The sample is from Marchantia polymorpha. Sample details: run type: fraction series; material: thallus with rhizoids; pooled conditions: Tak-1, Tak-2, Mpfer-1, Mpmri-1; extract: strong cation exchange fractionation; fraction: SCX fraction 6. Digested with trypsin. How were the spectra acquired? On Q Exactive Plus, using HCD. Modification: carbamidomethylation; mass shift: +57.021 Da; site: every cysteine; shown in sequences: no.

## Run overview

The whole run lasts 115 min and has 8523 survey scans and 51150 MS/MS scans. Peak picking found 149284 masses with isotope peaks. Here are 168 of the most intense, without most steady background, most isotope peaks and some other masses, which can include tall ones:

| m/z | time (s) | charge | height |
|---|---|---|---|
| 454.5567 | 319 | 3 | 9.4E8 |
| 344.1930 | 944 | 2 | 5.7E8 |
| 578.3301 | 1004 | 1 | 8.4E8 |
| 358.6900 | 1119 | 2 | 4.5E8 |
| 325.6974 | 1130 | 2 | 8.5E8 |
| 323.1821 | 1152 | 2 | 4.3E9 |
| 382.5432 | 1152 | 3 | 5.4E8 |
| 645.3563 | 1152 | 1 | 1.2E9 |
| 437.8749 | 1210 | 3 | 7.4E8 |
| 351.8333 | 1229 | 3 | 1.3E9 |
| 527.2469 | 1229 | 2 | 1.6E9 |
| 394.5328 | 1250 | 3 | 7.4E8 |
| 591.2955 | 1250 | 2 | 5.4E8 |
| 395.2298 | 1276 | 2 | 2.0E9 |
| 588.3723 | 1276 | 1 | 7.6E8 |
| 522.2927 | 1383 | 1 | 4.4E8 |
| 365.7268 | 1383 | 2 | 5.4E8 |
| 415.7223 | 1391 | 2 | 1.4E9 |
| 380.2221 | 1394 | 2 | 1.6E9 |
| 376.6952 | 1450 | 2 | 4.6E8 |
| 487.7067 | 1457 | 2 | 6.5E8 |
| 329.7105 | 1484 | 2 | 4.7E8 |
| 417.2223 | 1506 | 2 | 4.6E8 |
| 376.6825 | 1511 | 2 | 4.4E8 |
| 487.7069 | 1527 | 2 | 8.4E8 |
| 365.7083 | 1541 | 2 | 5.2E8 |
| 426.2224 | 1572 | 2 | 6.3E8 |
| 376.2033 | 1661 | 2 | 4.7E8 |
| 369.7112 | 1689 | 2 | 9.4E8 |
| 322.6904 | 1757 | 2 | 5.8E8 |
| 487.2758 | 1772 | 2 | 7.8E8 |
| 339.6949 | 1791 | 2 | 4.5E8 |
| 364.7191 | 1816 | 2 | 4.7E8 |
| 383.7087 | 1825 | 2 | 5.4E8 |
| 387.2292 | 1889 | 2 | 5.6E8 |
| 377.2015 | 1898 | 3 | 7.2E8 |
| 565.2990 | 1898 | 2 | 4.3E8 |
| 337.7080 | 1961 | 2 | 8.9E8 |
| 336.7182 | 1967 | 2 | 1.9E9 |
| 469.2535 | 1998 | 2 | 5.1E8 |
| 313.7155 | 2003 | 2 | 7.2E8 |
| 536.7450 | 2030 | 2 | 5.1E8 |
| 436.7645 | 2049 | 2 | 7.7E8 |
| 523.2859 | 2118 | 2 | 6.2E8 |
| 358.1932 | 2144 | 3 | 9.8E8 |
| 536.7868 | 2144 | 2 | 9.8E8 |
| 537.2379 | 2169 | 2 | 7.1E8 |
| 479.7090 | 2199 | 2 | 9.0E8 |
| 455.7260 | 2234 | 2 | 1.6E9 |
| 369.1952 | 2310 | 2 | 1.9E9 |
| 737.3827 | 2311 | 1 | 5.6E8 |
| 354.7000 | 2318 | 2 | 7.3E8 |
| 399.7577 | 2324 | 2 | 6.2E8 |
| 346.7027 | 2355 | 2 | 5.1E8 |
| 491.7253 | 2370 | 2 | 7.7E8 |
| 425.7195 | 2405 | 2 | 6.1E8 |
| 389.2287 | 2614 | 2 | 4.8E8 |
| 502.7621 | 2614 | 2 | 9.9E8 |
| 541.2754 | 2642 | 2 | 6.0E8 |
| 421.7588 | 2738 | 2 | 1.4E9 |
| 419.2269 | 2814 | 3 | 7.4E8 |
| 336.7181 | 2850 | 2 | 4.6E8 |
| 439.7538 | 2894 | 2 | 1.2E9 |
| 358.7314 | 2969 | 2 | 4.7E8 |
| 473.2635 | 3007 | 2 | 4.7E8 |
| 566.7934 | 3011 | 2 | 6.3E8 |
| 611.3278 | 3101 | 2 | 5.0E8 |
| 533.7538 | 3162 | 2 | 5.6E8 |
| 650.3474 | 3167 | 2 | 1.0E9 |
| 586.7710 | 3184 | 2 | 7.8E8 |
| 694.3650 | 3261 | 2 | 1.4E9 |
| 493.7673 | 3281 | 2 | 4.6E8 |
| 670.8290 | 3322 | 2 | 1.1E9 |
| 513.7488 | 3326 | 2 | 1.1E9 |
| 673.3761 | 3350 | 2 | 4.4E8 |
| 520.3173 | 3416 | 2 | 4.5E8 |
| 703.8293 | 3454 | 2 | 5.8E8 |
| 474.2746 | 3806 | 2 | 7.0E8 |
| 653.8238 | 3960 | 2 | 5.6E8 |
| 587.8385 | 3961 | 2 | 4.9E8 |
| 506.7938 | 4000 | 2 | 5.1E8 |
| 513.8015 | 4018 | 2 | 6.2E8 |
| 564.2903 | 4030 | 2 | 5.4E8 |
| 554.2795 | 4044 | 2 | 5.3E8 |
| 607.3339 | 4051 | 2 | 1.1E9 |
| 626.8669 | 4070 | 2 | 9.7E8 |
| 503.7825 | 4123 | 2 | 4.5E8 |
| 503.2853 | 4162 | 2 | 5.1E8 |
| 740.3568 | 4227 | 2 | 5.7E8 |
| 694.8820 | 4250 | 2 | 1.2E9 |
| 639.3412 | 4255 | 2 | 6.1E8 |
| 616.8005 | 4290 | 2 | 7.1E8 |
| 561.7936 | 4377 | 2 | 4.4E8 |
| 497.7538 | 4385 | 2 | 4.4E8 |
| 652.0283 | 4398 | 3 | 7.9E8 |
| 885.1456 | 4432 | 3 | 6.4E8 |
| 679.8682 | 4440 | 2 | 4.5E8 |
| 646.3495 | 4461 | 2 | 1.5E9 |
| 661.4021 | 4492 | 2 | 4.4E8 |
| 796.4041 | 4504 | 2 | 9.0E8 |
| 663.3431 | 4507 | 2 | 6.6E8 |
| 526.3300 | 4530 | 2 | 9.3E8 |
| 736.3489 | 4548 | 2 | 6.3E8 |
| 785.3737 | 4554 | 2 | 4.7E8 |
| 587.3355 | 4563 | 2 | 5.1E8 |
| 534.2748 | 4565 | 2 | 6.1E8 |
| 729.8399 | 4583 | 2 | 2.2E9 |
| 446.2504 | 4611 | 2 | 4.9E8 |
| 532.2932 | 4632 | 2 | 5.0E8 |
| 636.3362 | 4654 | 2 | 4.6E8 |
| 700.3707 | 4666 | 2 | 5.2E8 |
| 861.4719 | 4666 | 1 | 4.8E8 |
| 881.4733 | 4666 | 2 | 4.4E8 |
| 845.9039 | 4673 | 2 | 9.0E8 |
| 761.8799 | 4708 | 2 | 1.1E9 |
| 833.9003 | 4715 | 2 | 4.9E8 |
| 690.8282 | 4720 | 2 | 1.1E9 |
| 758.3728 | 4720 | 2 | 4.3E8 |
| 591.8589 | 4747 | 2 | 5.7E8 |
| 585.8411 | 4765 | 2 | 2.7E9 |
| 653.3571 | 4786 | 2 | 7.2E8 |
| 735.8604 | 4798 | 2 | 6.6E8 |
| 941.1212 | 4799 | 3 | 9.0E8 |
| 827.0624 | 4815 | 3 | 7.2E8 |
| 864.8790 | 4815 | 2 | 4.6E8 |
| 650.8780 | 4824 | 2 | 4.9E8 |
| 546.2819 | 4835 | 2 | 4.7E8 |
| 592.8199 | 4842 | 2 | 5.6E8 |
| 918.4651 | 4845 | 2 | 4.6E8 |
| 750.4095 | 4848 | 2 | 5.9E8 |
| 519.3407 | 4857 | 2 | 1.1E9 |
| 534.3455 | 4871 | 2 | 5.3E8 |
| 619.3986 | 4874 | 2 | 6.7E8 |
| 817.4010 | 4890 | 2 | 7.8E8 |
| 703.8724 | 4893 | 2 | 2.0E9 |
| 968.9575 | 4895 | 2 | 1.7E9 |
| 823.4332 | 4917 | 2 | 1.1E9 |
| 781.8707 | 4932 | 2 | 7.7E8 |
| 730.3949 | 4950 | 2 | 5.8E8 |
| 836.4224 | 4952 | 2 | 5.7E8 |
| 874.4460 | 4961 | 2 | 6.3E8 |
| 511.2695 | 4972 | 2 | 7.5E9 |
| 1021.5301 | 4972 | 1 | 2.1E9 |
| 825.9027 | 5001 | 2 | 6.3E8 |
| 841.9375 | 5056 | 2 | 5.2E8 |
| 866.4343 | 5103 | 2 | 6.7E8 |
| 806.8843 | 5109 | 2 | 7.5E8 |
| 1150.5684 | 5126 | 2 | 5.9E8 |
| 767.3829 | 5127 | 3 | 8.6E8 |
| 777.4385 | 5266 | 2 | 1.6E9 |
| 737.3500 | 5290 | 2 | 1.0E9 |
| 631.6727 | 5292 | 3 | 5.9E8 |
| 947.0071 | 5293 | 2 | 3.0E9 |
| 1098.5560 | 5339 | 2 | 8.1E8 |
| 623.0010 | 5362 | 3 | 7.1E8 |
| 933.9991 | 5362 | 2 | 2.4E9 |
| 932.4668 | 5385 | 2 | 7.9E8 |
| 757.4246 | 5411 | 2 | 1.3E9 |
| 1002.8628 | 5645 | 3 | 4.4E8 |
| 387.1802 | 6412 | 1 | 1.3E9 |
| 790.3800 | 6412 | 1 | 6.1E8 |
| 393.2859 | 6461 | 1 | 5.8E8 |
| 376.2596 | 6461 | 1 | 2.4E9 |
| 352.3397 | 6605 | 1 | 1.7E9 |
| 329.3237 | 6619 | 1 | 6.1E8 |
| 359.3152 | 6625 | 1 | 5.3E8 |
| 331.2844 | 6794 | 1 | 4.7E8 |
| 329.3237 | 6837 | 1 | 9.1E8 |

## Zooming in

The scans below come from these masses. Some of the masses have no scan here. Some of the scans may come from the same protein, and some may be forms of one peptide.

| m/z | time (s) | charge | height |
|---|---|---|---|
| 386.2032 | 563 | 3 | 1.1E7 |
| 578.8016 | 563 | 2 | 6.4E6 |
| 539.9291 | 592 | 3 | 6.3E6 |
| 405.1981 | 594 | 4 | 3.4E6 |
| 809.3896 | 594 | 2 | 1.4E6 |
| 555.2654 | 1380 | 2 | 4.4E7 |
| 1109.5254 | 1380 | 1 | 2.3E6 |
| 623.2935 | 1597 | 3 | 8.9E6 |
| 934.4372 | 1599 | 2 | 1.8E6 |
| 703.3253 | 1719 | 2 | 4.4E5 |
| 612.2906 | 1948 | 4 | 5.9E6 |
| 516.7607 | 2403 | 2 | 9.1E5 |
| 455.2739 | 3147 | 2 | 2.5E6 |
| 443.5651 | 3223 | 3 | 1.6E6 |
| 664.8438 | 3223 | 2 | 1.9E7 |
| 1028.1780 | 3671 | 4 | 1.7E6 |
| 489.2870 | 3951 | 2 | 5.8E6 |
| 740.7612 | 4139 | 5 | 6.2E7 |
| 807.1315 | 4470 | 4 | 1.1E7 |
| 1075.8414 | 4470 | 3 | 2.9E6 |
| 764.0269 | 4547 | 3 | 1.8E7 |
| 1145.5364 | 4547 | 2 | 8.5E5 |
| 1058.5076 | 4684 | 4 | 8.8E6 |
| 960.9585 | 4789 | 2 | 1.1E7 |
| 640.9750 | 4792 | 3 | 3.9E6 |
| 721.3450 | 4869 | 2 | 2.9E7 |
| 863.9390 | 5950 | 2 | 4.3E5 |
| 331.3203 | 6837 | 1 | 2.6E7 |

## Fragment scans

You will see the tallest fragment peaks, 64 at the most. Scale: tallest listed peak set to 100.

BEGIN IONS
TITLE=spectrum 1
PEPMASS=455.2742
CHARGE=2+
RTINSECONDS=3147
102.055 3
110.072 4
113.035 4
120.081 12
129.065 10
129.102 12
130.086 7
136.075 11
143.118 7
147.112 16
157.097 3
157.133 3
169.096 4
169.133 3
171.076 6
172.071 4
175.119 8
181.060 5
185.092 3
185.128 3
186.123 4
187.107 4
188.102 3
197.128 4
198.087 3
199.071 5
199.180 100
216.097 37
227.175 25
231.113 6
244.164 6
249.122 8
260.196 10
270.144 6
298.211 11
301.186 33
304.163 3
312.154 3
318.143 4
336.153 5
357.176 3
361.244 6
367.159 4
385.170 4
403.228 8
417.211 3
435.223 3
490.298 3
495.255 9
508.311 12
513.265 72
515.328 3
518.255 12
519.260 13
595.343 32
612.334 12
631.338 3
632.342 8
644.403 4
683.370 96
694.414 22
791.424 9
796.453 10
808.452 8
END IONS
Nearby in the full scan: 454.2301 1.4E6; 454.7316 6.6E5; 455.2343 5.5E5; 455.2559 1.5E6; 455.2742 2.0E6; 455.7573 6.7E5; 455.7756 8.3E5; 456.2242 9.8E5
Match: LIAVPDGPK [0.99]
From: Glycosyltransferase (AXG93_4343s1480, A0A176VUA5)
Ions assigned: 147.112: y1; 244.164: y2; 301.186: y3; 513.265: y5; 612.334: y6; 683.370: y7; 796.453: y8; 227.175: b2; 298.211: b3; 129.102: y1-H2O; 130.086: y1-NH3; 495.255: y5-H2O; 199.180: a2; 157.133: int. IA-CO; 169.133: int. VP-CO; 185.128: int. IA; 197.128: int. VP; 312.154: int. VPD; 367.159: int. PDGP
Likely co-fragmented peptide: TNVSFTIK, charge 2, m/z 455.26; its peaks: 216.097: b2; 260.196: y2; 361.244: y3; 508.311: y4; 595.343: y5; 694.414: y6; 808.452: y7

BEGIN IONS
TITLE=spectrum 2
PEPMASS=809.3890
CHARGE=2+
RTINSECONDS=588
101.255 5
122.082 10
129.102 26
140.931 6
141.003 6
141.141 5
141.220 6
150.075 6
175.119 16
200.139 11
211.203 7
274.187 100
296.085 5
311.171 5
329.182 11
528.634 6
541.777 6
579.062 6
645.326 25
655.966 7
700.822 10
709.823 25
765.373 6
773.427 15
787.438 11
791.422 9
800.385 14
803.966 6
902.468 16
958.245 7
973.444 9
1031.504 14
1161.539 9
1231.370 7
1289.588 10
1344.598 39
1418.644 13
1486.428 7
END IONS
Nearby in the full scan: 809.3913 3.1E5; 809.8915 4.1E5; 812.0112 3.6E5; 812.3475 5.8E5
Match: AKEEEEEKGQADVR [0.99]
From: NAD(P)-binding domain-containing protein (AXG93_1712s1040, A0A176W156)
Ions assigned: 175.119: y1; 274.187: y2; 645.326: y6; 773.427: y7; 902.468: y8; 1031.504: y9; 1289.588: y11; 1418.644: y12; 709.823: y12^2; 200.139: b2; 329.182: b3; 973.444: b8; 1344.598: b12; 700.822: y12-H2O^2; 311.171: b3-H2O; 800.385: prec-H2O^2

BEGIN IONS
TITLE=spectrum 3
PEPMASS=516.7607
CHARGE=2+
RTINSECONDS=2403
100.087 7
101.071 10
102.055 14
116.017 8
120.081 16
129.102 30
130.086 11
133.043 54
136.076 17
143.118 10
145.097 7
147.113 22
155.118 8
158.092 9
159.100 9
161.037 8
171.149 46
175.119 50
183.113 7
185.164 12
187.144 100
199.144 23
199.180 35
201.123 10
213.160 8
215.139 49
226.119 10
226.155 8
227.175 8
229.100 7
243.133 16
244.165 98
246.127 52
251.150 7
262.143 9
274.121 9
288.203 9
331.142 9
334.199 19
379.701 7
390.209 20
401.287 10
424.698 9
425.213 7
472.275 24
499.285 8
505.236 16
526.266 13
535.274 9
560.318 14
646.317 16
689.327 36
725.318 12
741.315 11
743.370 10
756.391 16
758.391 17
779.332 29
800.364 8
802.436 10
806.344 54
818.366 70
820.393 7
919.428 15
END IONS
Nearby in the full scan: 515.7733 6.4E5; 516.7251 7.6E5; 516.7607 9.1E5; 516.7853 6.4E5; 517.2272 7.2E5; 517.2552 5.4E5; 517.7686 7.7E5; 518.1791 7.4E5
Match: ILCNDELR [0.98]
From: DM2 domain-containing protein (AXG93_3241s1070, A0A176W7R5)
Ions assigned: 175.119: y1; 288.203: y2; 646.317: y5; 806.344: y6; 919.428: y7; 227.175: b2; 158.092: y1-NH3; 199.180: a2; 102.055: imm. E; 133.043: imm. C(cam)

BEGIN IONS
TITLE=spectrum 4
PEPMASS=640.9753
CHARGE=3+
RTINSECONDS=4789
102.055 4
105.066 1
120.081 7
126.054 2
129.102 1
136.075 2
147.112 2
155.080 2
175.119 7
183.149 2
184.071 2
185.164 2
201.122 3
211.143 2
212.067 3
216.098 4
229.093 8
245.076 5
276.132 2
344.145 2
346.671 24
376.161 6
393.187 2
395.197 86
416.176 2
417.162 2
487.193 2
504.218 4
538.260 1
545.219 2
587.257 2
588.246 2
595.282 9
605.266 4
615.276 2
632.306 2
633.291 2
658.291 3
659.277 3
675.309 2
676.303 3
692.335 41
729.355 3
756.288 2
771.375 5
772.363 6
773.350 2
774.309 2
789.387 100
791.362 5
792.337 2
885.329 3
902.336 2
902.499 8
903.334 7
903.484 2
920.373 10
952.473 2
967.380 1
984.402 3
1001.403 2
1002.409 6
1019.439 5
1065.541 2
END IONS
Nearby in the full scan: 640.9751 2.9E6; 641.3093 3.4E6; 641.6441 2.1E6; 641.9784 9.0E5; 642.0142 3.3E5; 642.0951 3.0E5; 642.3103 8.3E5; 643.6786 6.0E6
Match: NNFQTADEVLPPGFSER [0.99]
From: Glycosyltransferase (AXG93_4343s1480, A0A176VUA5)
Ions assigned: 175.119: y1; 538.260: y4; 595.282: y5; 692.335: y6; 346.671: y6^2; 789.387: y7; 395.197: y7^2; 229.093: b2; 376.161: b3; 504.218: b4; 605.266: b5; 676.303: b6; 920.373: b8; 1019.439: b9; 675.309: y6-NH3; 771.375: y7-H2O; 772.363: y7-NH3; 212.067: b2-NH3; 487.193: b4-NH3; 587.257: b5-H2O; 588.246: b5-NH3; 658.291: b6-H2O; 659.277: b6-NH3; 774.309: b7-NH3; 1002.409: b9-NH3; 155.080: int. PG; 183.149: int. LP-CO; 211.143: int. LP; 245.076: int. DE; 276.132: int. FQ; 344.145: int. DEV; 416.176: int. QTAD; 417.162: int. TADE; 615.276: int. PPGFSE; 102.055: imm. E; 120.081: imm. F

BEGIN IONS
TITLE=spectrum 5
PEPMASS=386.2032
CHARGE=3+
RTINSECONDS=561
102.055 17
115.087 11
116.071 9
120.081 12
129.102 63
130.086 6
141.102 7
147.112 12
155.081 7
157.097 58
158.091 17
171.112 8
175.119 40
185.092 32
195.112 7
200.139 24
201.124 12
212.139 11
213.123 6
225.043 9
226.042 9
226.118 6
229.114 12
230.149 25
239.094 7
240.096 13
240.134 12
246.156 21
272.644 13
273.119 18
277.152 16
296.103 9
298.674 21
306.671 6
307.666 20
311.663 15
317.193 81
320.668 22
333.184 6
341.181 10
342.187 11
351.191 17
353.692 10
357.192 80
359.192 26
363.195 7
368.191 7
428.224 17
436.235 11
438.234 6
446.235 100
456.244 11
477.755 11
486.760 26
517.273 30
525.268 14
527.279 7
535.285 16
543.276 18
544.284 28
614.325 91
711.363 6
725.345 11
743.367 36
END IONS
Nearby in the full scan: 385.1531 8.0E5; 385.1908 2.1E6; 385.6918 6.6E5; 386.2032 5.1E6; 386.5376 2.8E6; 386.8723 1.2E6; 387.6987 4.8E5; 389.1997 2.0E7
Match: SPTKEPAEAAR [0.99]
From: NAD(P)-binding domain-containing protein (AXG93_1712s1040, A0A176W156)
Ions assigned: 175.119: y1; 246.156: y2; 317.193: y3; 446.235: y4; 517.273: y5; 614.325: y6; 307.666: y6^2; 743.367: y7; 436.235: y8^2; 486.760: y9^2; 535.285: y10^2; 357.192: y10^3; 185.092: b2; 543.276: b5; 320.668: b6^2; 711.363: b7; 158.091: y1-NH3; 428.224: y4-H2O; 477.755: y9-H2O^2; 525.268: b5-H2O; 311.663: b6-H2O^2; 157.097: a2; 212.139: int. TK-H2O; 230.149: int. TK; 341.181: int. TKE-H2O; 359.192: int. TKE; 456.244: int. PTKE; 102.055: imm. E

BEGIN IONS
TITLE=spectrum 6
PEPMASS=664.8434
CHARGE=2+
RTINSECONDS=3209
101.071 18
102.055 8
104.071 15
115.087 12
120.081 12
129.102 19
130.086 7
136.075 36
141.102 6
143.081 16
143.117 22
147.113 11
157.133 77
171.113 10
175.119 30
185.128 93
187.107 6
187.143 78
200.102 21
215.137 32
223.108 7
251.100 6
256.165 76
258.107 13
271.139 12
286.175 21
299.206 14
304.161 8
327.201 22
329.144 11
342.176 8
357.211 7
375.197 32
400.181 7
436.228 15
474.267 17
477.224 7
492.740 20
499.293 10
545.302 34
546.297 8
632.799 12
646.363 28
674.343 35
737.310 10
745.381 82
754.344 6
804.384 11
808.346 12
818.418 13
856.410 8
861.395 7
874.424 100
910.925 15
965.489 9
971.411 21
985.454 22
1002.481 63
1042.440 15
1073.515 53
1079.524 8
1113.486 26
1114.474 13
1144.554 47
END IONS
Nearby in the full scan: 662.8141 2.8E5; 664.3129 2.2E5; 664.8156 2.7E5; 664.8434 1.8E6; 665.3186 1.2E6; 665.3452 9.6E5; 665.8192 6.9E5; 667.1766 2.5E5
Match: ALAAQEAEAVAER [0.99]
From: NAD(P)-binding domain-containing protein (AXG93_1712s1040, A0A176W156)
Ions assigned: 175.119: y1; 304.161: y2; 375.197: y3; 474.267: y4; 545.302: y5; 674.343: y6; 745.381: y7; 874.424: y8; 1002.481: y9; 1073.515: y10; 1144.554: y11; 185.128: b2; 256.165: b3; 327.201: b4; 856.410: y8-H2O; 985.454: y9-NH3; 492.740: y9-H2O^2; 157.133: a2; 299.206: a4; 115.087: int. AA-CO; 143.081: int. AA; 143.117: int. AV-CO; 171.113: int. AV; 200.102: int. AQ; 258.107: int. QE; 271.139: int. AAQ; 329.144: int. AQE; 400.181: int. AAQE; 101.071: imm. Q; 102.055: imm. E

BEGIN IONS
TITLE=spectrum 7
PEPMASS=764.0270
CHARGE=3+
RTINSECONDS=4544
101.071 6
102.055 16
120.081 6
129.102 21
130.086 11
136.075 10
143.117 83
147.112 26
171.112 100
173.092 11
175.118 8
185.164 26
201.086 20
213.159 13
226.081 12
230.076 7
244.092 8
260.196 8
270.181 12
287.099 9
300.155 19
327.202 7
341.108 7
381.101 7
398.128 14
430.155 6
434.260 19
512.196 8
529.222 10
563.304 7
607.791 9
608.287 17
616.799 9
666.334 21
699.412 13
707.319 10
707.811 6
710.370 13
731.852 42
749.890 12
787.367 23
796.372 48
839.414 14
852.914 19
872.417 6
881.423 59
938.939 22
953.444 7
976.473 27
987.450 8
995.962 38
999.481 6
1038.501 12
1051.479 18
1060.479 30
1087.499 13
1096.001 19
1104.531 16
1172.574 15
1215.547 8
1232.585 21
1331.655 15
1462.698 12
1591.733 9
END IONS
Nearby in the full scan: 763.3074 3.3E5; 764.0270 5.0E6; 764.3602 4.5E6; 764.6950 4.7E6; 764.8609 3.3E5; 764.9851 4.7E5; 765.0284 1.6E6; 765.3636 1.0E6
Match: VAENDGLEMVQQHEFESSIK [0.99]
From: Glycosyltransferase (AXG93_4343s1480, A0A176VUA5)
Ions assigned: 147.112: y1; 260.196: y2; 434.260: y4; 563.304: y5; 710.370: y6; 839.414: y7; 976.473: y8; 1104.531: y9; 1232.585: y10; 616.799: y10^2; 1331.655: y11; 666.334: y11^2; 1462.698: y12; 731.852: y12^2; 1591.733: y13; 796.372: y13^2; 852.914: y14^2; 881.423: y15^2; 938.939: y16^2; 995.962: y17^2; 1060.479: y18^2; 707.319: y18^3; 1096.001: y19^2; 171.112: b2; 300.155: b3; 529.222: b5; 129.102: y1-H2O; 130.086: y1-NH3; 1087.499: y9-NH3; 1215.547: y10-NH3; 607.791: y10-H2O^2; 608.287: y10-NH3^2; 787.367: y13-H2O^2; 872.417: y15-H2O^2; 987.450: y17-NH3^2; 1051.479: y18-H2O^2; 512.196: b5-NH3; 143.117: a2; 173.092: int. AE-CO; 201.086: int. AE; 226.081: int. EN-H2O; 230.076: int. ND; 244.092: int. EN; 287.099: int. NDG; 430.155: int. AEND; 101.071: imm. Q; 102.055: imm. E; 120.081: imm. F

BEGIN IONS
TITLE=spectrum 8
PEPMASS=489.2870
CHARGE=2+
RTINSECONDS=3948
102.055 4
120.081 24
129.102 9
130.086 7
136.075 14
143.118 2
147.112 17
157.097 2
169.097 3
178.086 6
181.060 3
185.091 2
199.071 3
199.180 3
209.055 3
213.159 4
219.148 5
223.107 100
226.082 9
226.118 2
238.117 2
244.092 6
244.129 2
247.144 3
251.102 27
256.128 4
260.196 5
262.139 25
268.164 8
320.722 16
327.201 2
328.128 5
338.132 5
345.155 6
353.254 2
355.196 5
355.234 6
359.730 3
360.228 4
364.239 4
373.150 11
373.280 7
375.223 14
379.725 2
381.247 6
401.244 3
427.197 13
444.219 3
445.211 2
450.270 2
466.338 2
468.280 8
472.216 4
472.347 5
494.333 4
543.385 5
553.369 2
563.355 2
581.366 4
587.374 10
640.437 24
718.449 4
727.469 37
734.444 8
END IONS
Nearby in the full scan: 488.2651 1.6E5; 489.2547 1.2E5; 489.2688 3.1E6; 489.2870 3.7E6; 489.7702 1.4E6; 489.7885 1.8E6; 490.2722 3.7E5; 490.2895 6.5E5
Match: SYSPAVLLK [0.99]
From: Glycosyltransferase (AXG93_4343s1480, A0A176VUA5)
Ions assigned: 147.112: y1; 260.196: y2; 373.280: y3; 472.347: y4; 543.385: y5; 640.437: y6; 320.722: y6^2; 727.469: y7; 364.239: y7^2; 251.102: b2; 338.132: b3; 129.102: y1-H2O; 130.086: y1-NH3; 355.234: y7-H2O^2; 223.107: a2; 157.097: int. SP-CO; 169.097: int. PA; 185.091: int. SP; 213.159: int. VL; 238.117: int. SPA-H2O; 256.128: int. SPA; 268.164: int. PAV; 355.196: int. SPAV; 381.247: int. PAVL; 494.333: int. PAVLL; 136.075: imm. Y

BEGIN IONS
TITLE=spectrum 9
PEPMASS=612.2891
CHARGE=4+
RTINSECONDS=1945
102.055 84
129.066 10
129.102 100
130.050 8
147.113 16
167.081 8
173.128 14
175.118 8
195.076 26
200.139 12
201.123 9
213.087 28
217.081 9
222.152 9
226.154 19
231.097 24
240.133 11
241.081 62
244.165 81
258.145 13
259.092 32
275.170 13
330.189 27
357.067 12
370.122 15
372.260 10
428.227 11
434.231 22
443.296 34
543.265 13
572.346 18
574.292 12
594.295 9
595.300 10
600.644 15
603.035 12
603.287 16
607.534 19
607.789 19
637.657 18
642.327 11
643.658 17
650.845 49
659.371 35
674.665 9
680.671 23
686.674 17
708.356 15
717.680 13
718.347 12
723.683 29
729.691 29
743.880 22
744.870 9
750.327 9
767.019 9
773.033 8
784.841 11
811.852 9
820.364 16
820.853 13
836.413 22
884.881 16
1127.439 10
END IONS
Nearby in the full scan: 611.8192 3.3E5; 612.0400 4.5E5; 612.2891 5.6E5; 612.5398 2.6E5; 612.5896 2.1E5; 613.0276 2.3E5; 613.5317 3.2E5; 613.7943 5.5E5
Match: EEEEEKGQADVRGEAESEAKPK with an M+1 precursor [0.99]
From: NAD(P)-binding domain-containing protein (AXG93_1712s1040, A0A176W156)
Ions assigned: 147.113: y1; 244.165: y2; 372.260: y3; 443.296: y4; 222.152: y4^2; 659.371: y6; 330.189: y6^2; 650.845: y12^2; 434.231: y12^3; 708.356: y13^2; 743.880: y14^2; 836.413: y16^2; 600.644: y17^3; 643.658: y18^3; 686.674: y19^3; 729.691: y20^3; 259.092: b2; 767.019: b21^3; 129.102: y1-H2O; 226.154: y2-H2O; 642.327: y12-NH3^2; 241.081: b2-H2O; 370.122: b3-H2O; 1127.439: b10-H2O; 784.841: b14-H2O^2; 820.364: b15-H2O^2; 820.853: b15-NH3^2; 884.881: b16-H2O^2; 102.055: a1; 231.097: a2; 607.534: prec-H2O^4; 607.789: prec-NH3^4; 200.139: int. AK; 217.081: int. ES; 240.133: int. EK-H2O; 258.145: int. EK; 428.227: int. DVRG

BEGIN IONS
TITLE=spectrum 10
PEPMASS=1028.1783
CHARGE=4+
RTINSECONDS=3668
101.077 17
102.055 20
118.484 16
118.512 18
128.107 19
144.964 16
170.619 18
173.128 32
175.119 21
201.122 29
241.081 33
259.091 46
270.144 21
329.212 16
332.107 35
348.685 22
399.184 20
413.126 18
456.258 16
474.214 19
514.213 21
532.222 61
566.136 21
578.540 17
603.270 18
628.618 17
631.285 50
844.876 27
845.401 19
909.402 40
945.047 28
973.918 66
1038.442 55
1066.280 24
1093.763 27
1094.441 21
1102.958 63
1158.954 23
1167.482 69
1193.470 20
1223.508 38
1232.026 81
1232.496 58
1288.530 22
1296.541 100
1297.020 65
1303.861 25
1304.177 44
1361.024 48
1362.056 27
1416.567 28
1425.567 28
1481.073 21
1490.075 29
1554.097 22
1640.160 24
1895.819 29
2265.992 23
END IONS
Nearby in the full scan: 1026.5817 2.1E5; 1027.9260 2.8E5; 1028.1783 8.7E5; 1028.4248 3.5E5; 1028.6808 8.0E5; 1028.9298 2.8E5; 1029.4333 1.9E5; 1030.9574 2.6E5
Match: VTSEDVAQDGEEQEEEEEEEEEEEEQEEEKPTRR with an M+1 precursor [0.85]; something else [0.15]
From: DM2 domain-containing protein (AXG93_3241s1070, A0A176W7R5)
Ions assigned: 175.119: y1; 329.212: y5^2; 844.876: y13^2; 909.402: y14^2; 973.918: y15^2; 1038.442: y16^2; 1102.958: y17^2; 1167.482: y18^2; 1232.026: y19^2; 1296.541: y20^2; 1361.024: y21^2; 1554.097: y24^2; 1640.160: y26^2; 1093.763: y26^3; 201.122: b2; 532.222: b5; 631.285: b6; 1094.441: y17-NH3^2; 1158.954: y18-NH3^2; 1223.508: y19-NH3^2; 1416.567: y22-NH3^2; 1481.073: y23-NH3^2; 270.144: b3-H2O; 399.184: b4-H2O; 514.213: b5-H2O; 173.128: a2; 241.081: int. EE-H2O; 259.091: int. EE; 332.107: int. SED; 102.055: imm. E

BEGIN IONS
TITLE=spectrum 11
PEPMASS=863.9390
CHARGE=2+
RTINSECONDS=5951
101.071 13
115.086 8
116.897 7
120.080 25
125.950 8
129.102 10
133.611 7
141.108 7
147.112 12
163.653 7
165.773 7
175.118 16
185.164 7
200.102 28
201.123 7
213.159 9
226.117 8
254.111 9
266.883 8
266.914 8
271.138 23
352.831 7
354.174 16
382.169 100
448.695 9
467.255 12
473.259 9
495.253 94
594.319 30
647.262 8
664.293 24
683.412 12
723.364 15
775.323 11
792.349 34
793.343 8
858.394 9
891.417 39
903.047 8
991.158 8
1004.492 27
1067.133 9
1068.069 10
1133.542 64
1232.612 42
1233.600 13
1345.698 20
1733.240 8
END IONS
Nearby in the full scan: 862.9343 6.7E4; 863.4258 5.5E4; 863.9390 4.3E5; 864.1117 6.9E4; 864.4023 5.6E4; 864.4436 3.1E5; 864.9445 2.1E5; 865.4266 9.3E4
Match: [Gln->pyro-Glu]-QAAQLVELVQCDLEK [0.99]
From: NAD(P)-binding domain-containing protein (AXG93_1712s1040, A0A176W156)
Ions assigned: 147.112: y1; 664.293: y5; 792.349: y6; 891.417: y7; 1004.492: y8; 1133.542: y9; 1232.612: y10; 1345.698: y11; 254.111: b3; 382.169: b4; 495.253: b5; 594.319: b6; 723.364: b7; 129.102: y1-H2O; 647.262: y5-NH3; 775.323: y6-NH3; 226.117: a3; 354.174: a4; 467.255: a5; 185.164: int. LV-CO; 200.102: int. AQ; 213.159: int. LV; 271.138: int. AAQ; 101.071: imm. Q

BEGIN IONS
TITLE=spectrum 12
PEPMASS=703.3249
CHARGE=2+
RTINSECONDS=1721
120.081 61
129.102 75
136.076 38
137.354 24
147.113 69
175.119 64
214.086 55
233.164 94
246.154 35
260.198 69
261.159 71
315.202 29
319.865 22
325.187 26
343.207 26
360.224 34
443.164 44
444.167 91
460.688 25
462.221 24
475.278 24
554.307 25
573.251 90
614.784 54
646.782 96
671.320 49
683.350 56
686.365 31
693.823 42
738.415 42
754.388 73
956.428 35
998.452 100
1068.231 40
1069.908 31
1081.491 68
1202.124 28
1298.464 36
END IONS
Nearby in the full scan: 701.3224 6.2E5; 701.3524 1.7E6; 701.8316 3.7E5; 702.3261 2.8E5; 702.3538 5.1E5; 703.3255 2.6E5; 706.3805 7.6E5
Match: IFM[Oxidation]DEAEGHAAAK [0.99]
From: Glycosyltransferase (AXG93_4343s1480, A0A176VUA5)
Ions assigned: 147.113: y1; 360.224: y4; 554.307: y6; 683.350: y7; 754.388: y8; 998.452: y10; 573.251: y11^2; 646.782: y12^2; 261.159: b2; 129.102: y1-H2O; 1081.491: y11-CH4SO; 614.784: y12-CH4SO^2; 233.164: a2; 120.081: imm. F

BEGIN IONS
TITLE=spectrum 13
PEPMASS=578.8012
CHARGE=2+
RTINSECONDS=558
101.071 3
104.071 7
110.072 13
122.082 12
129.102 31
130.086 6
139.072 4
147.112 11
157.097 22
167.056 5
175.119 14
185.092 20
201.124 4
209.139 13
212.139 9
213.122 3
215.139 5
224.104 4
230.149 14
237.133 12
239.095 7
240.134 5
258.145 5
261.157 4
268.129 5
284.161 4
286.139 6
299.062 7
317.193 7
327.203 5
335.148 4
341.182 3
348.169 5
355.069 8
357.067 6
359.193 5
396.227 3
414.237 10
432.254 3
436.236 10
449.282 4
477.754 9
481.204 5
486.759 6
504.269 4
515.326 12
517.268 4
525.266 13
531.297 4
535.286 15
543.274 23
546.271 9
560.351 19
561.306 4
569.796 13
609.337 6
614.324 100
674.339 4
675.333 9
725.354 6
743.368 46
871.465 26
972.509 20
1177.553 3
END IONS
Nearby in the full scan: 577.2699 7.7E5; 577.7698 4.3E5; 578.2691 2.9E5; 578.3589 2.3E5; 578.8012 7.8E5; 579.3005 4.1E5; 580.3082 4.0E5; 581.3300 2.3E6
Same neutral mass as scan 5, at another charge and at about the same time. The peaks in common include scan 5's y1, y3, y5, y6, y7, y8^2, y9^2 and y10^2.
Match: SPTKEPAEAAR [0.99]
From: NAD(P)-binding domain-containing protein (AXG93_1712s1040, A0A176W156)
Ions assigned: 175.119: y1; 317.193: y3; 517.268: y5; 614.324: y6; 743.368: y7; 871.465: y8; 436.236: y8^2; 972.509: y9; 486.759: y9^2; 535.286: y10^2; 185.092: b2; 286.139: b3; 414.237: b4; 543.274: b5; 725.354: y7-H2O; 477.754: y9-H2O^2; 268.129: b3-H2O; 396.227: b4-H2O; 525.266: b5-H2O; 157.097: a2; 258.145: a3; 569.796: prec-H2O^2; 212.139: int. TK-H2O; 230.149: int. TK; 327.203: int. PTK; 341.182: int. TKE-H2O; 359.193: int. TKE

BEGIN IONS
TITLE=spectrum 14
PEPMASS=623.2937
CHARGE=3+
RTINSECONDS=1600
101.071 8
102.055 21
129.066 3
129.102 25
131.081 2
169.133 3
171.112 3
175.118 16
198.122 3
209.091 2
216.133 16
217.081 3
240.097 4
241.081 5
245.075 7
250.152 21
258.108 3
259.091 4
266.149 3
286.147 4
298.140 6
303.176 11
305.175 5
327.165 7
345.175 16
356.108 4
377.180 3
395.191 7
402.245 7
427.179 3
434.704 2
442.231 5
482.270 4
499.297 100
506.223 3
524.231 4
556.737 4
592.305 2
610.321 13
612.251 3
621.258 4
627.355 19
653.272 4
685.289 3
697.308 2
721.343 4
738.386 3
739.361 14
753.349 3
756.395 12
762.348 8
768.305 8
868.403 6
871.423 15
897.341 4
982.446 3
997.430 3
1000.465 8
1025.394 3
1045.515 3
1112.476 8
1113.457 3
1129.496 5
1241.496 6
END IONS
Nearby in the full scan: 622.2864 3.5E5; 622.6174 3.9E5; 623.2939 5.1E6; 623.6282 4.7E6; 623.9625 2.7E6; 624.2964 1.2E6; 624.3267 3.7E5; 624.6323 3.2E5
Match: SKEPPAEEEDEQPVQR [0.99]
From: NAD(P)-binding domain-containing protein (AXG93_1712s1040, A0A176W156)
Ions assigned: 175.118: y1; 303.176: y2; 402.245: y3; 499.297: y4; 250.152: y4^2; 627.355: y5; 756.395: y6; 871.423: y7; 1000.465: y8; 1129.496: y9; 762.348: y13^2; 216.133: b2; 345.175: b3; 442.231: b4; 610.321: b6; 739.361: b7; 868.403: b8; 434.704: b8^2; 1112.476: b10; 556.737: b10^2; 621.258: b11^2; 685.289: b12^2; 286.147: y2-NH3; 482.270: y4-NH3; 738.386: y6-H2O; 982.446: y8-H2O; 753.349: y13-H2O^2; 198.122: b2-H2O; 327.165: b3-H2O; 592.305: b6-H2O; 721.343: b7-H2O; 612.251: b11-H2O^2; 217.081: int. ED-CO; 240.097: int. EQ-H2O; 241.081: int. EE-H2O; 245.075: int. ED; 258.108: int. EQ; 259.091: int. EE; 266.149: int. PPA; 298.140: int. PAE; 395.191: int. EPPA; 427.179: int. PAEE; 524.231: int. PPAEE; 653.272: int. PPAEEE; 101.071: imm. Q; 102.055: imm. E

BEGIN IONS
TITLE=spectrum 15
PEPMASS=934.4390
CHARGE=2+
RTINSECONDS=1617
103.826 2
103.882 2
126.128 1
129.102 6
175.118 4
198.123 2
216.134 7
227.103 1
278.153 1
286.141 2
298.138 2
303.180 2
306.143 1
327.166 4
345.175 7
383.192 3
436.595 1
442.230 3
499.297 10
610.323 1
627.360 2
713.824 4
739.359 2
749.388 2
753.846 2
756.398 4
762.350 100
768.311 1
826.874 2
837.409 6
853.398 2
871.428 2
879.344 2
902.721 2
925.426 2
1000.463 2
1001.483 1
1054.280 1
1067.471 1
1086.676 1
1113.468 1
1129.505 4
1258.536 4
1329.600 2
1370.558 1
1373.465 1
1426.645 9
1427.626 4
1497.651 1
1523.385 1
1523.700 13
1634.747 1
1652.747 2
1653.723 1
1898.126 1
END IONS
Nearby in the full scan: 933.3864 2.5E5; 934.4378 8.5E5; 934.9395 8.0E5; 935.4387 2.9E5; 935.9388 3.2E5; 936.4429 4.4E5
Same neutral mass as scan 14, in a different charge state and at about the same time. Recurring here: that scan's y2, y4, y5, y6, y7, y8, y9 and y13^2.
Match: SKEPPAEEEDEQPVQR [0.99]
From: NAD(P)-binding domain-containing protein (AXG93_1712s1040, A0A176W156)
Ions assigned: 175.118: y1; 303.180: y2; 499.297: y4; 627.360: y5; 756.398: y6; 871.428: y7; 1000.463: y8; 1129.505: y9; 1258.536: y10; 1329.600: y11; 1426.645: y12; 713.824: y12^2; 1523.700: y13; 762.350: y13^2; 1652.747: y14; 826.874: y14^2; 216.134: b2; 345.175: b3; 442.230: b4; 610.323: b6; 739.359: b7; 753.846: y13-NH3^2; 1634.747: y14-H2O; 198.123: b2-H2O; 327.166: b3-H2O; 925.426: prec-H2O^2; 227.103: int. EP; 298.138: int. PAE

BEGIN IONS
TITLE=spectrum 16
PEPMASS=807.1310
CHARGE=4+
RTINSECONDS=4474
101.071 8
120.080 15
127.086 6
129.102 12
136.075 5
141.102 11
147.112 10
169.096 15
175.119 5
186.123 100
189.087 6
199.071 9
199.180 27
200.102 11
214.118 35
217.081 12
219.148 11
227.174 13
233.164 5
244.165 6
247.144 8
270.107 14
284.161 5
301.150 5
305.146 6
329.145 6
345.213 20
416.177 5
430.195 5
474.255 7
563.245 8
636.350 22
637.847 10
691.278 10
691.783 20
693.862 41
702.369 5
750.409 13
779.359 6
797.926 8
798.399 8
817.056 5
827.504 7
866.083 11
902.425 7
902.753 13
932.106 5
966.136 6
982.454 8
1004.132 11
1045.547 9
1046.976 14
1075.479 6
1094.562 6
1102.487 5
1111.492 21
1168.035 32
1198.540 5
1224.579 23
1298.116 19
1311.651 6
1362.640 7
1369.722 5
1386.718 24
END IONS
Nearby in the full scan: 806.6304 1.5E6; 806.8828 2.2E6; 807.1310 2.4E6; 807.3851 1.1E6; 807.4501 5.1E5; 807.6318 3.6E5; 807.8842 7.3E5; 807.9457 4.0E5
Match: NVDTAQFLLEEEETKGESKDEEVEEPTK with an M+2 precursor [0.95]
From: NAD(P)-binding domain-containing protein (AXG93_1712s1040, A0A176W156)
Ions assigned: 147.112: y1; 345.213: y3; 474.255: y4; 702.369: y6; 1075.479: y9; 982.454: y17^2; 1046.976: y18^2; 1111.492: y19^2; 1168.035: y20^2; 1224.579: y21^2; 1298.116: y22^2; 932.106: y24^3; 1004.132: y26^3; 214.118: b2; 329.145: b3; 430.195: b4; 129.102: y1-H2O; 1102.487: y19-H2O^2; 186.123: a2; 301.150: a3; 189.087: int. DT-CO; 199.071: int. DT-H2O; 199.180: int. LL-CO; 200.102: int. AQ; 217.081: int. DT; 227.174: int. LL; 416.177: int. DTAQ; 101.071: imm. Q; 120.080: imm. F

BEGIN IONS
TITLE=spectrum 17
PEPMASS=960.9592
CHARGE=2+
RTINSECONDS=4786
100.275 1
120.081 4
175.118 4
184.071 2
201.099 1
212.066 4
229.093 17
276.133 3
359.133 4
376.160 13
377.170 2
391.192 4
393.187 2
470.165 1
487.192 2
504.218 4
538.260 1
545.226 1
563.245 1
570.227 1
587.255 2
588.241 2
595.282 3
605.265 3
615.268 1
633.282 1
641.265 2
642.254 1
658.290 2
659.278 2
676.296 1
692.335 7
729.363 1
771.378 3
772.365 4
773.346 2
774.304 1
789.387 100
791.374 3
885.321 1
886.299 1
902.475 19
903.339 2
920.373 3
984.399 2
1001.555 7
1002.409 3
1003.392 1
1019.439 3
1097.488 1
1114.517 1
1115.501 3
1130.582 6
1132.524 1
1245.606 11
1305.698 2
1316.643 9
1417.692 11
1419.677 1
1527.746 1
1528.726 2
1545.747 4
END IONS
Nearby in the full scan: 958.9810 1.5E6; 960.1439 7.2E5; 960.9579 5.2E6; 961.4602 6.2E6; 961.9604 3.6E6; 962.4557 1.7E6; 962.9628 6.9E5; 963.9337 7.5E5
The same neutral mass as scan 4, at another charge and at about the same time. Recurring here: scan 4's b5, b8, b9, y1, y4, y5, y6 and y7.
Match: NNFQTADEVLPPGFSER [0.99]
From: Glycosyltransferase (AXG93_4343s1480, A0A176VUA5)
Ions assigned: 175.118: y1; 391.192: y3; 538.260: y4; 595.282: y5; 692.335: y6; 789.387: y7; 902.475: y8; 1130.582: y10; 1245.606: y11; 1316.643: y12; 1417.692: y13; 1545.747: y14; 229.093: b2; 376.160: b3; 504.218: b4; 605.265: b5; 920.373: b8; 1019.439: b9; 1132.524: b10; 771.378: y7-H2O; 772.365: y7-NH3; 1527.746: y14-H2O; 1528.726: y14-NH3; 212.066: b2-NH3; 359.133: b3-NH3; 487.192: b4-NH3; 587.255: b5-H2O; 588.241: b5-NH3; 658.290: b6-H2O; 659.278: b6-NH3; 774.304: b7-NH3; 903.339: b8-NH3; 1002.409: b9-NH3; 1114.517: b10-H2O; 1115.501: b10-NH3; 201.099: a2; 276.133: int. FQ; 120.081: imm. F

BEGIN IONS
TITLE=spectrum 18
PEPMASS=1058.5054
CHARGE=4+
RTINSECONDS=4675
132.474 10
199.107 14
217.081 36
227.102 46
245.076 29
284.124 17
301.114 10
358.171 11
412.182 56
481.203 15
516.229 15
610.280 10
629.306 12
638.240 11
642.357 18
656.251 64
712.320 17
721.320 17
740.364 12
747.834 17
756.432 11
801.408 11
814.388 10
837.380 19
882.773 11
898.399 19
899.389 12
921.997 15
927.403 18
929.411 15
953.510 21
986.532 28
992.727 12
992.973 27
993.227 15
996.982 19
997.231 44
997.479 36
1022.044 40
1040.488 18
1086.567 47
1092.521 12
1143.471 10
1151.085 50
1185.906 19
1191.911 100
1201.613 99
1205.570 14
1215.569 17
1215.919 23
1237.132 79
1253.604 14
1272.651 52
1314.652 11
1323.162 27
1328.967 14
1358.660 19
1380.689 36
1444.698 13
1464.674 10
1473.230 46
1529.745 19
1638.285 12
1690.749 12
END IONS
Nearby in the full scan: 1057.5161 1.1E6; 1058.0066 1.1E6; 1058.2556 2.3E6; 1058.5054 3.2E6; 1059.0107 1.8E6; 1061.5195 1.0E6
Match: DEPEGGAPTTSELGQDTAATEEAETTELPRPSRPLSPYTK with an M+2 precursor [0.90]
From: NAD(P)-binding domain-containing protein (AXG93_1712s1040, A0A176W156)
Ions assigned: 756.432: y13^2; 921.997: y16^2; 986.532: y17^2; 1022.044: y18^2; 1086.567: y19^2; 1151.085: y20^2; 1201.613: y21^2; 801.408: y21^3; 1237.132: y22^2; 1272.651: y23^2; 1323.162: y24^2; 1380.689: y25^2; 1444.698: y26^2; 1473.230: y27^2; 1529.745: y28^2; 1191.911: y33^3; 1253.604: y36^3; 1328.967: y38^3; 996.982: y38^4; 245.076: b2; 656.251: b7; 642.357: y11-H2O^2; 1314.652: y24-NH3^2; 638.240: b7-H2O; 217.081: a2; 199.107: int. PT; 227.102: int. EP; 284.124: int. PEG; 301.114: int. GQD; 412.182: int. PEGGA; 516.229: int. PTTSE; 997.231: y38^4 M+1; 997.479: y38^4 M+2

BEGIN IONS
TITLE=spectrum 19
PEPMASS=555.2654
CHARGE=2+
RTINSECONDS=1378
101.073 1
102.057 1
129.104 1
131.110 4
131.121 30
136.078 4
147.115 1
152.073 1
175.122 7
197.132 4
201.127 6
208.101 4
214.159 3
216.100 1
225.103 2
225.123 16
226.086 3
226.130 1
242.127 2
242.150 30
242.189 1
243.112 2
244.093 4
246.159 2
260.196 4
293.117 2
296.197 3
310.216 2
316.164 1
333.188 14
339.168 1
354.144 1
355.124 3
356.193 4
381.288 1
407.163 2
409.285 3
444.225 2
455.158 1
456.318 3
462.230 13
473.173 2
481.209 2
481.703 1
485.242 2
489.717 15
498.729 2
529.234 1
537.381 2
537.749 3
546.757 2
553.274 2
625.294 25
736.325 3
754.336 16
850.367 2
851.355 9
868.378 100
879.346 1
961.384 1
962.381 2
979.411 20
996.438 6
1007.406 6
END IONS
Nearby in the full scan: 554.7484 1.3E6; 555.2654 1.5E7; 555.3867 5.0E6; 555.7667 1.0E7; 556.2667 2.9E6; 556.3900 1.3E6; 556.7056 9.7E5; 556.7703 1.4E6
Match: LQNEYESAR [0.99]
From: NAD(P)-binding domain-containing protein (AXG93_1712s1040, A0A176W156)
Ions assigned: 333.188: y3; 462.230: y4; 625.294: y5; 754.336: y6; 868.378: y7; 996.438: y8; 242.150: b2; 356.193: b3; 316.164: y3-NH3; 736.325: y6-H2O; 850.367: y7-H2O; 851.355: y7-NH3; 979.411: y8-NH3; 489.717: y8-H2O^2; 225.123: b2-NH3; 339.168: b3-NH3; 546.757: prec-NH3^2; 244.093: int. NE

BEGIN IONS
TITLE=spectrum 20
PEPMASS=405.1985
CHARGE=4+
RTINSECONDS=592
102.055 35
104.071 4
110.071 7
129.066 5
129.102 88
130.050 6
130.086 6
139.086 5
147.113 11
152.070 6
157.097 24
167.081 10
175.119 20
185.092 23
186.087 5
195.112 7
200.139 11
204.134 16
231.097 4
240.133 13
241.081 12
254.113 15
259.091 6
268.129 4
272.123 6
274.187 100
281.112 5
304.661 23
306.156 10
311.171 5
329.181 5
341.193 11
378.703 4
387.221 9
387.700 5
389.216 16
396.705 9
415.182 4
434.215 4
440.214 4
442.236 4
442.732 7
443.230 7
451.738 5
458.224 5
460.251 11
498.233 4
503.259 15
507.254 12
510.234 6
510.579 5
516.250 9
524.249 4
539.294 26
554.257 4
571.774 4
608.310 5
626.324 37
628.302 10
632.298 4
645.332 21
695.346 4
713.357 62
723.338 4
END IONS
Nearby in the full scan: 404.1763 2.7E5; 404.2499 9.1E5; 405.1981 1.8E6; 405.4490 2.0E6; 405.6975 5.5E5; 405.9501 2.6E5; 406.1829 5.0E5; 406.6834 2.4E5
The same neutral mass as scan 2, in a different charge state and at about the same time. Recurring here: that scan's b2, b3, y1, y2 and y6.
Match: AKEEEEEKGQADVR [0.99]
From: NAD(P)-binding domain-containing protein (AXG93_1712s1040, A0A176W156)
Ions assigned: 175.119: y1; 274.187: y2; 389.216: y3; 195.112: y3^2; 460.251: y4; 645.332: y6; 387.221: y7^2; 451.738: y8^2; 200.139: b2; 329.181: b3; 458.224: b4; 442.236: y4-H2O; 443.230: y4-NH3; 628.302: y6-NH3; 378.703: y7-NH3^2; 442.732: y8-H2O^2; 507.254: y9-H2O^2; 571.774: y10-H2O^2; 311.171: b3-H2O; 440.214: b4-H2O; 102.055: imm. E

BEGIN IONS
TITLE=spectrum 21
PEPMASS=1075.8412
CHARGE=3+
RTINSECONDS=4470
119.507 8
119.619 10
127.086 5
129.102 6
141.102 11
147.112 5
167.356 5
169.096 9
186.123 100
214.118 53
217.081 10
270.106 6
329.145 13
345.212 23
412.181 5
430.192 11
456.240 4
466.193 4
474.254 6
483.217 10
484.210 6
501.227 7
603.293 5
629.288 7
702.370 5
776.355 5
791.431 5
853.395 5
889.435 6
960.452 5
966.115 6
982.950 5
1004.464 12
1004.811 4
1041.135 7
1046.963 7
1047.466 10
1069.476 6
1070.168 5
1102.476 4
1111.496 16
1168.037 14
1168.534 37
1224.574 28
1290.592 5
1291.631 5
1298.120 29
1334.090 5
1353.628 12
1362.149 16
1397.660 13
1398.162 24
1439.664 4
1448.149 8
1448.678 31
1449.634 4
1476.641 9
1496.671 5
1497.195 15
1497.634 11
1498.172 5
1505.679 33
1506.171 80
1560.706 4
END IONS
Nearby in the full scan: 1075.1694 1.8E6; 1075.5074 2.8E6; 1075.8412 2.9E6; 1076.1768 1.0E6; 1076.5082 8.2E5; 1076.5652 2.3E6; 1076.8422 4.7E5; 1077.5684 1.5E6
Match: NVDTAQFLLEEEETKGESKDEEVEEPTK with an M+2 precursor [0.99]
From: NAD(P)-binding domain-containing protein (AXG93_1712s1040, A0A176W156)
Ions assigned: 147.112: y1; 345.212: y3; 474.254: y4; 603.293: y5; 702.370: y6; 960.452: y8; 1290.592: y11; 1476.641: y13; 853.395: y15^2; 1046.963: y18^2; 1111.496: y19^2; 1168.037: y20^2; 1224.574: y21^2; 1298.120: y22^2; 1362.149: y23^2; 1397.660: y24^2; 1505.679: y26^2; 214.118: b2; 329.145: b3; 430.192: b4; 501.227: b5; 629.288: b6; 776.355: b7; 889.435: b8; 129.102: y1-H2O; 456.240: y4-H2O; 1102.476: y19-H2O^2; 1353.628: y23-NH3^2; 1439.664: y25-NH3^2; 1496.671: y26-H2O^2; 1497.195: y26-NH3^2; 412.181: b4-H2O; 483.217: b5-H2O; 484.210: b5-NH3; 186.123: a2; 1069.476: prec-NH3^3; 217.081: int. DT; 1047.466: y18^2 M+1; 1168.534: y20^2 M+1; 1398.162: y24^2 M+1; 1506.171: y26^2 M+1

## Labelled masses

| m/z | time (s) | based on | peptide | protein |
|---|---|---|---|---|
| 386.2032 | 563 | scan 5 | SPTKEPAEAAR | NAD(P)-binding domain-containing protein (A0A176W156) |
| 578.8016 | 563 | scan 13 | SPTKEPAEAAR | NAD(P)-binding domain-containing protein (A0A176W156) |
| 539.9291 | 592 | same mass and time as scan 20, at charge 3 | AKEEEEEKGQADVR | NAD(P)-binding domain-containing protein (A0A176W156) |
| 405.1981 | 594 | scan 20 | AKEEEEEKGQADVR | NAD(P)-binding domain-containing protein (A0A176W156) |
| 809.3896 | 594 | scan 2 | AKEEEEEKGQADVR | NAD(P)-binding domain-containing protein (A0A176W156) |
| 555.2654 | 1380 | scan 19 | LQNEYESAR | NAD(P)-binding domain-containing protein (A0A176W156) |
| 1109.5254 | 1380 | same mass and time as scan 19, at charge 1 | LQNEYESAR | NAD(P)-binding domain-containing protein (A0A176W156) |
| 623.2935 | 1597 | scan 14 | SKEPPAEEEDEQPVQR | NAD(P)-binding domain-containing protein (A0A176W156) |
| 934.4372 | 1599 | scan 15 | SKEPPAEEEDEQPVQR | NAD(P)-binding domain-containing protein (A0A176W156) |
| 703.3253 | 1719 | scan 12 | IFM[Oxidation]DEAEGHAAAK | Glycosyltransferase (A0A176VUA5) |
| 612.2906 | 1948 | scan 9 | EEEEEKGQADVRGEAESEAKPK with an M+1 precursor | NAD(P)-binding domain-containing protein (A0A176W156) |
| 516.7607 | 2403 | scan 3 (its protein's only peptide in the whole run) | ILCNDELR | DM2 domain-containing protein (A0A176W7R5) (rests on one peptide) |
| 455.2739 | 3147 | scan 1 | LIAVPDGPK | Glycosyltransferase (A0A176VUA5) |
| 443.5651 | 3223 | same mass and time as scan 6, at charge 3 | ALAAQEAEAVAER | NAD(P)-binding domain-containing protein (A0A176W156) |
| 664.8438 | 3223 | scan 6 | ALAAQEAEAVAER | NAD(P)-binding domain-containing protein (A0A176W156) |
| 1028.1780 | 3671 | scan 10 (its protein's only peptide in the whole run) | VTSEDVAQDGEEQEEEEEEEEEEEEQEEEKPTRR with an M+1 precursor | DM2 domain-containing protein (A0A176W7R5) (rests on one peptide) |
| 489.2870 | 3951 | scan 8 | SYSPAVLLK | Glycosyltransferase (A0A176VUA5) |
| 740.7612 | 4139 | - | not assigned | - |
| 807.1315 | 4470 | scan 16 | NVDTAQFLLEEEETKGESKDEEVEEPTK with an M+2 precursor | NAD(P)-binding domain-containing protein (A0A176W156) |
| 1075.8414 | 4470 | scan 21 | NVDTAQFLLEEEETKGESKDEEVEEPTK with an M+2 precursor | NAD(P)-binding domain-containing protein (A0A176W156) |
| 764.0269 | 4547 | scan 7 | VAENDGLEMVQQHEFESSIK | Glycosyltransferase (A0A176VUA5) |
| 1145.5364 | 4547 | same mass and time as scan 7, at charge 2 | VAENDGLEMVQQHEFESSIK | Glycosyltransferase (A0A176VUA5) |
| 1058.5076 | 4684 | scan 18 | DEPEGGAPTTSELGQDTAATEEAETTELPRPSRPLSPYTK with an M+2 precursor | NAD(P)-binding domain-containing protein (A0A176W156) |
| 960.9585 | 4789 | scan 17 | NNFQTADEVLPPGFSER | Glycosyltransferase (A0A176VUA5) |
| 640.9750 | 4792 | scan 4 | NNFQTADEVLPPGFSER | Glycosyltransferase (A0A176VUA5) |
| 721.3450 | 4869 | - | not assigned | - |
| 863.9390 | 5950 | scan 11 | [Gln->pyro-Glu]-QAAQLVELVQCDLEK | NAD(P)-binding domain-containing protein (A0A176W156) |
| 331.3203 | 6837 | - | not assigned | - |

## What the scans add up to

- Scans 1, 4, 7, 8, 12 and 17: 5 peptides of Glycosyltransferase (AXG93_4343s1480, A0A176VUA5). These scans cover residues 61-69, 183-191, 352-368 and 439-471 of its 508 residues.
- Scans 2, 5, 6, 9, 11, 13, 14, 15, 16, 18, 19, 20 and 21: 9 peptides of NAD(P)-binding domain-containing protein (AXG93_1712s1040, A0A176W156). These scans cover residues 130-145, 202-229, 251-265, 492-500, 796-819, 828-867, 1060-1072 and 1163-1173 of its 1213 residues.
- Scans 3 and 10: 2 peptides of DM2 domain-containing protein (AXG93_3241s1070, A0A176W7R5). These scans cover residues 76-109 and 194-201 of its 350 residues.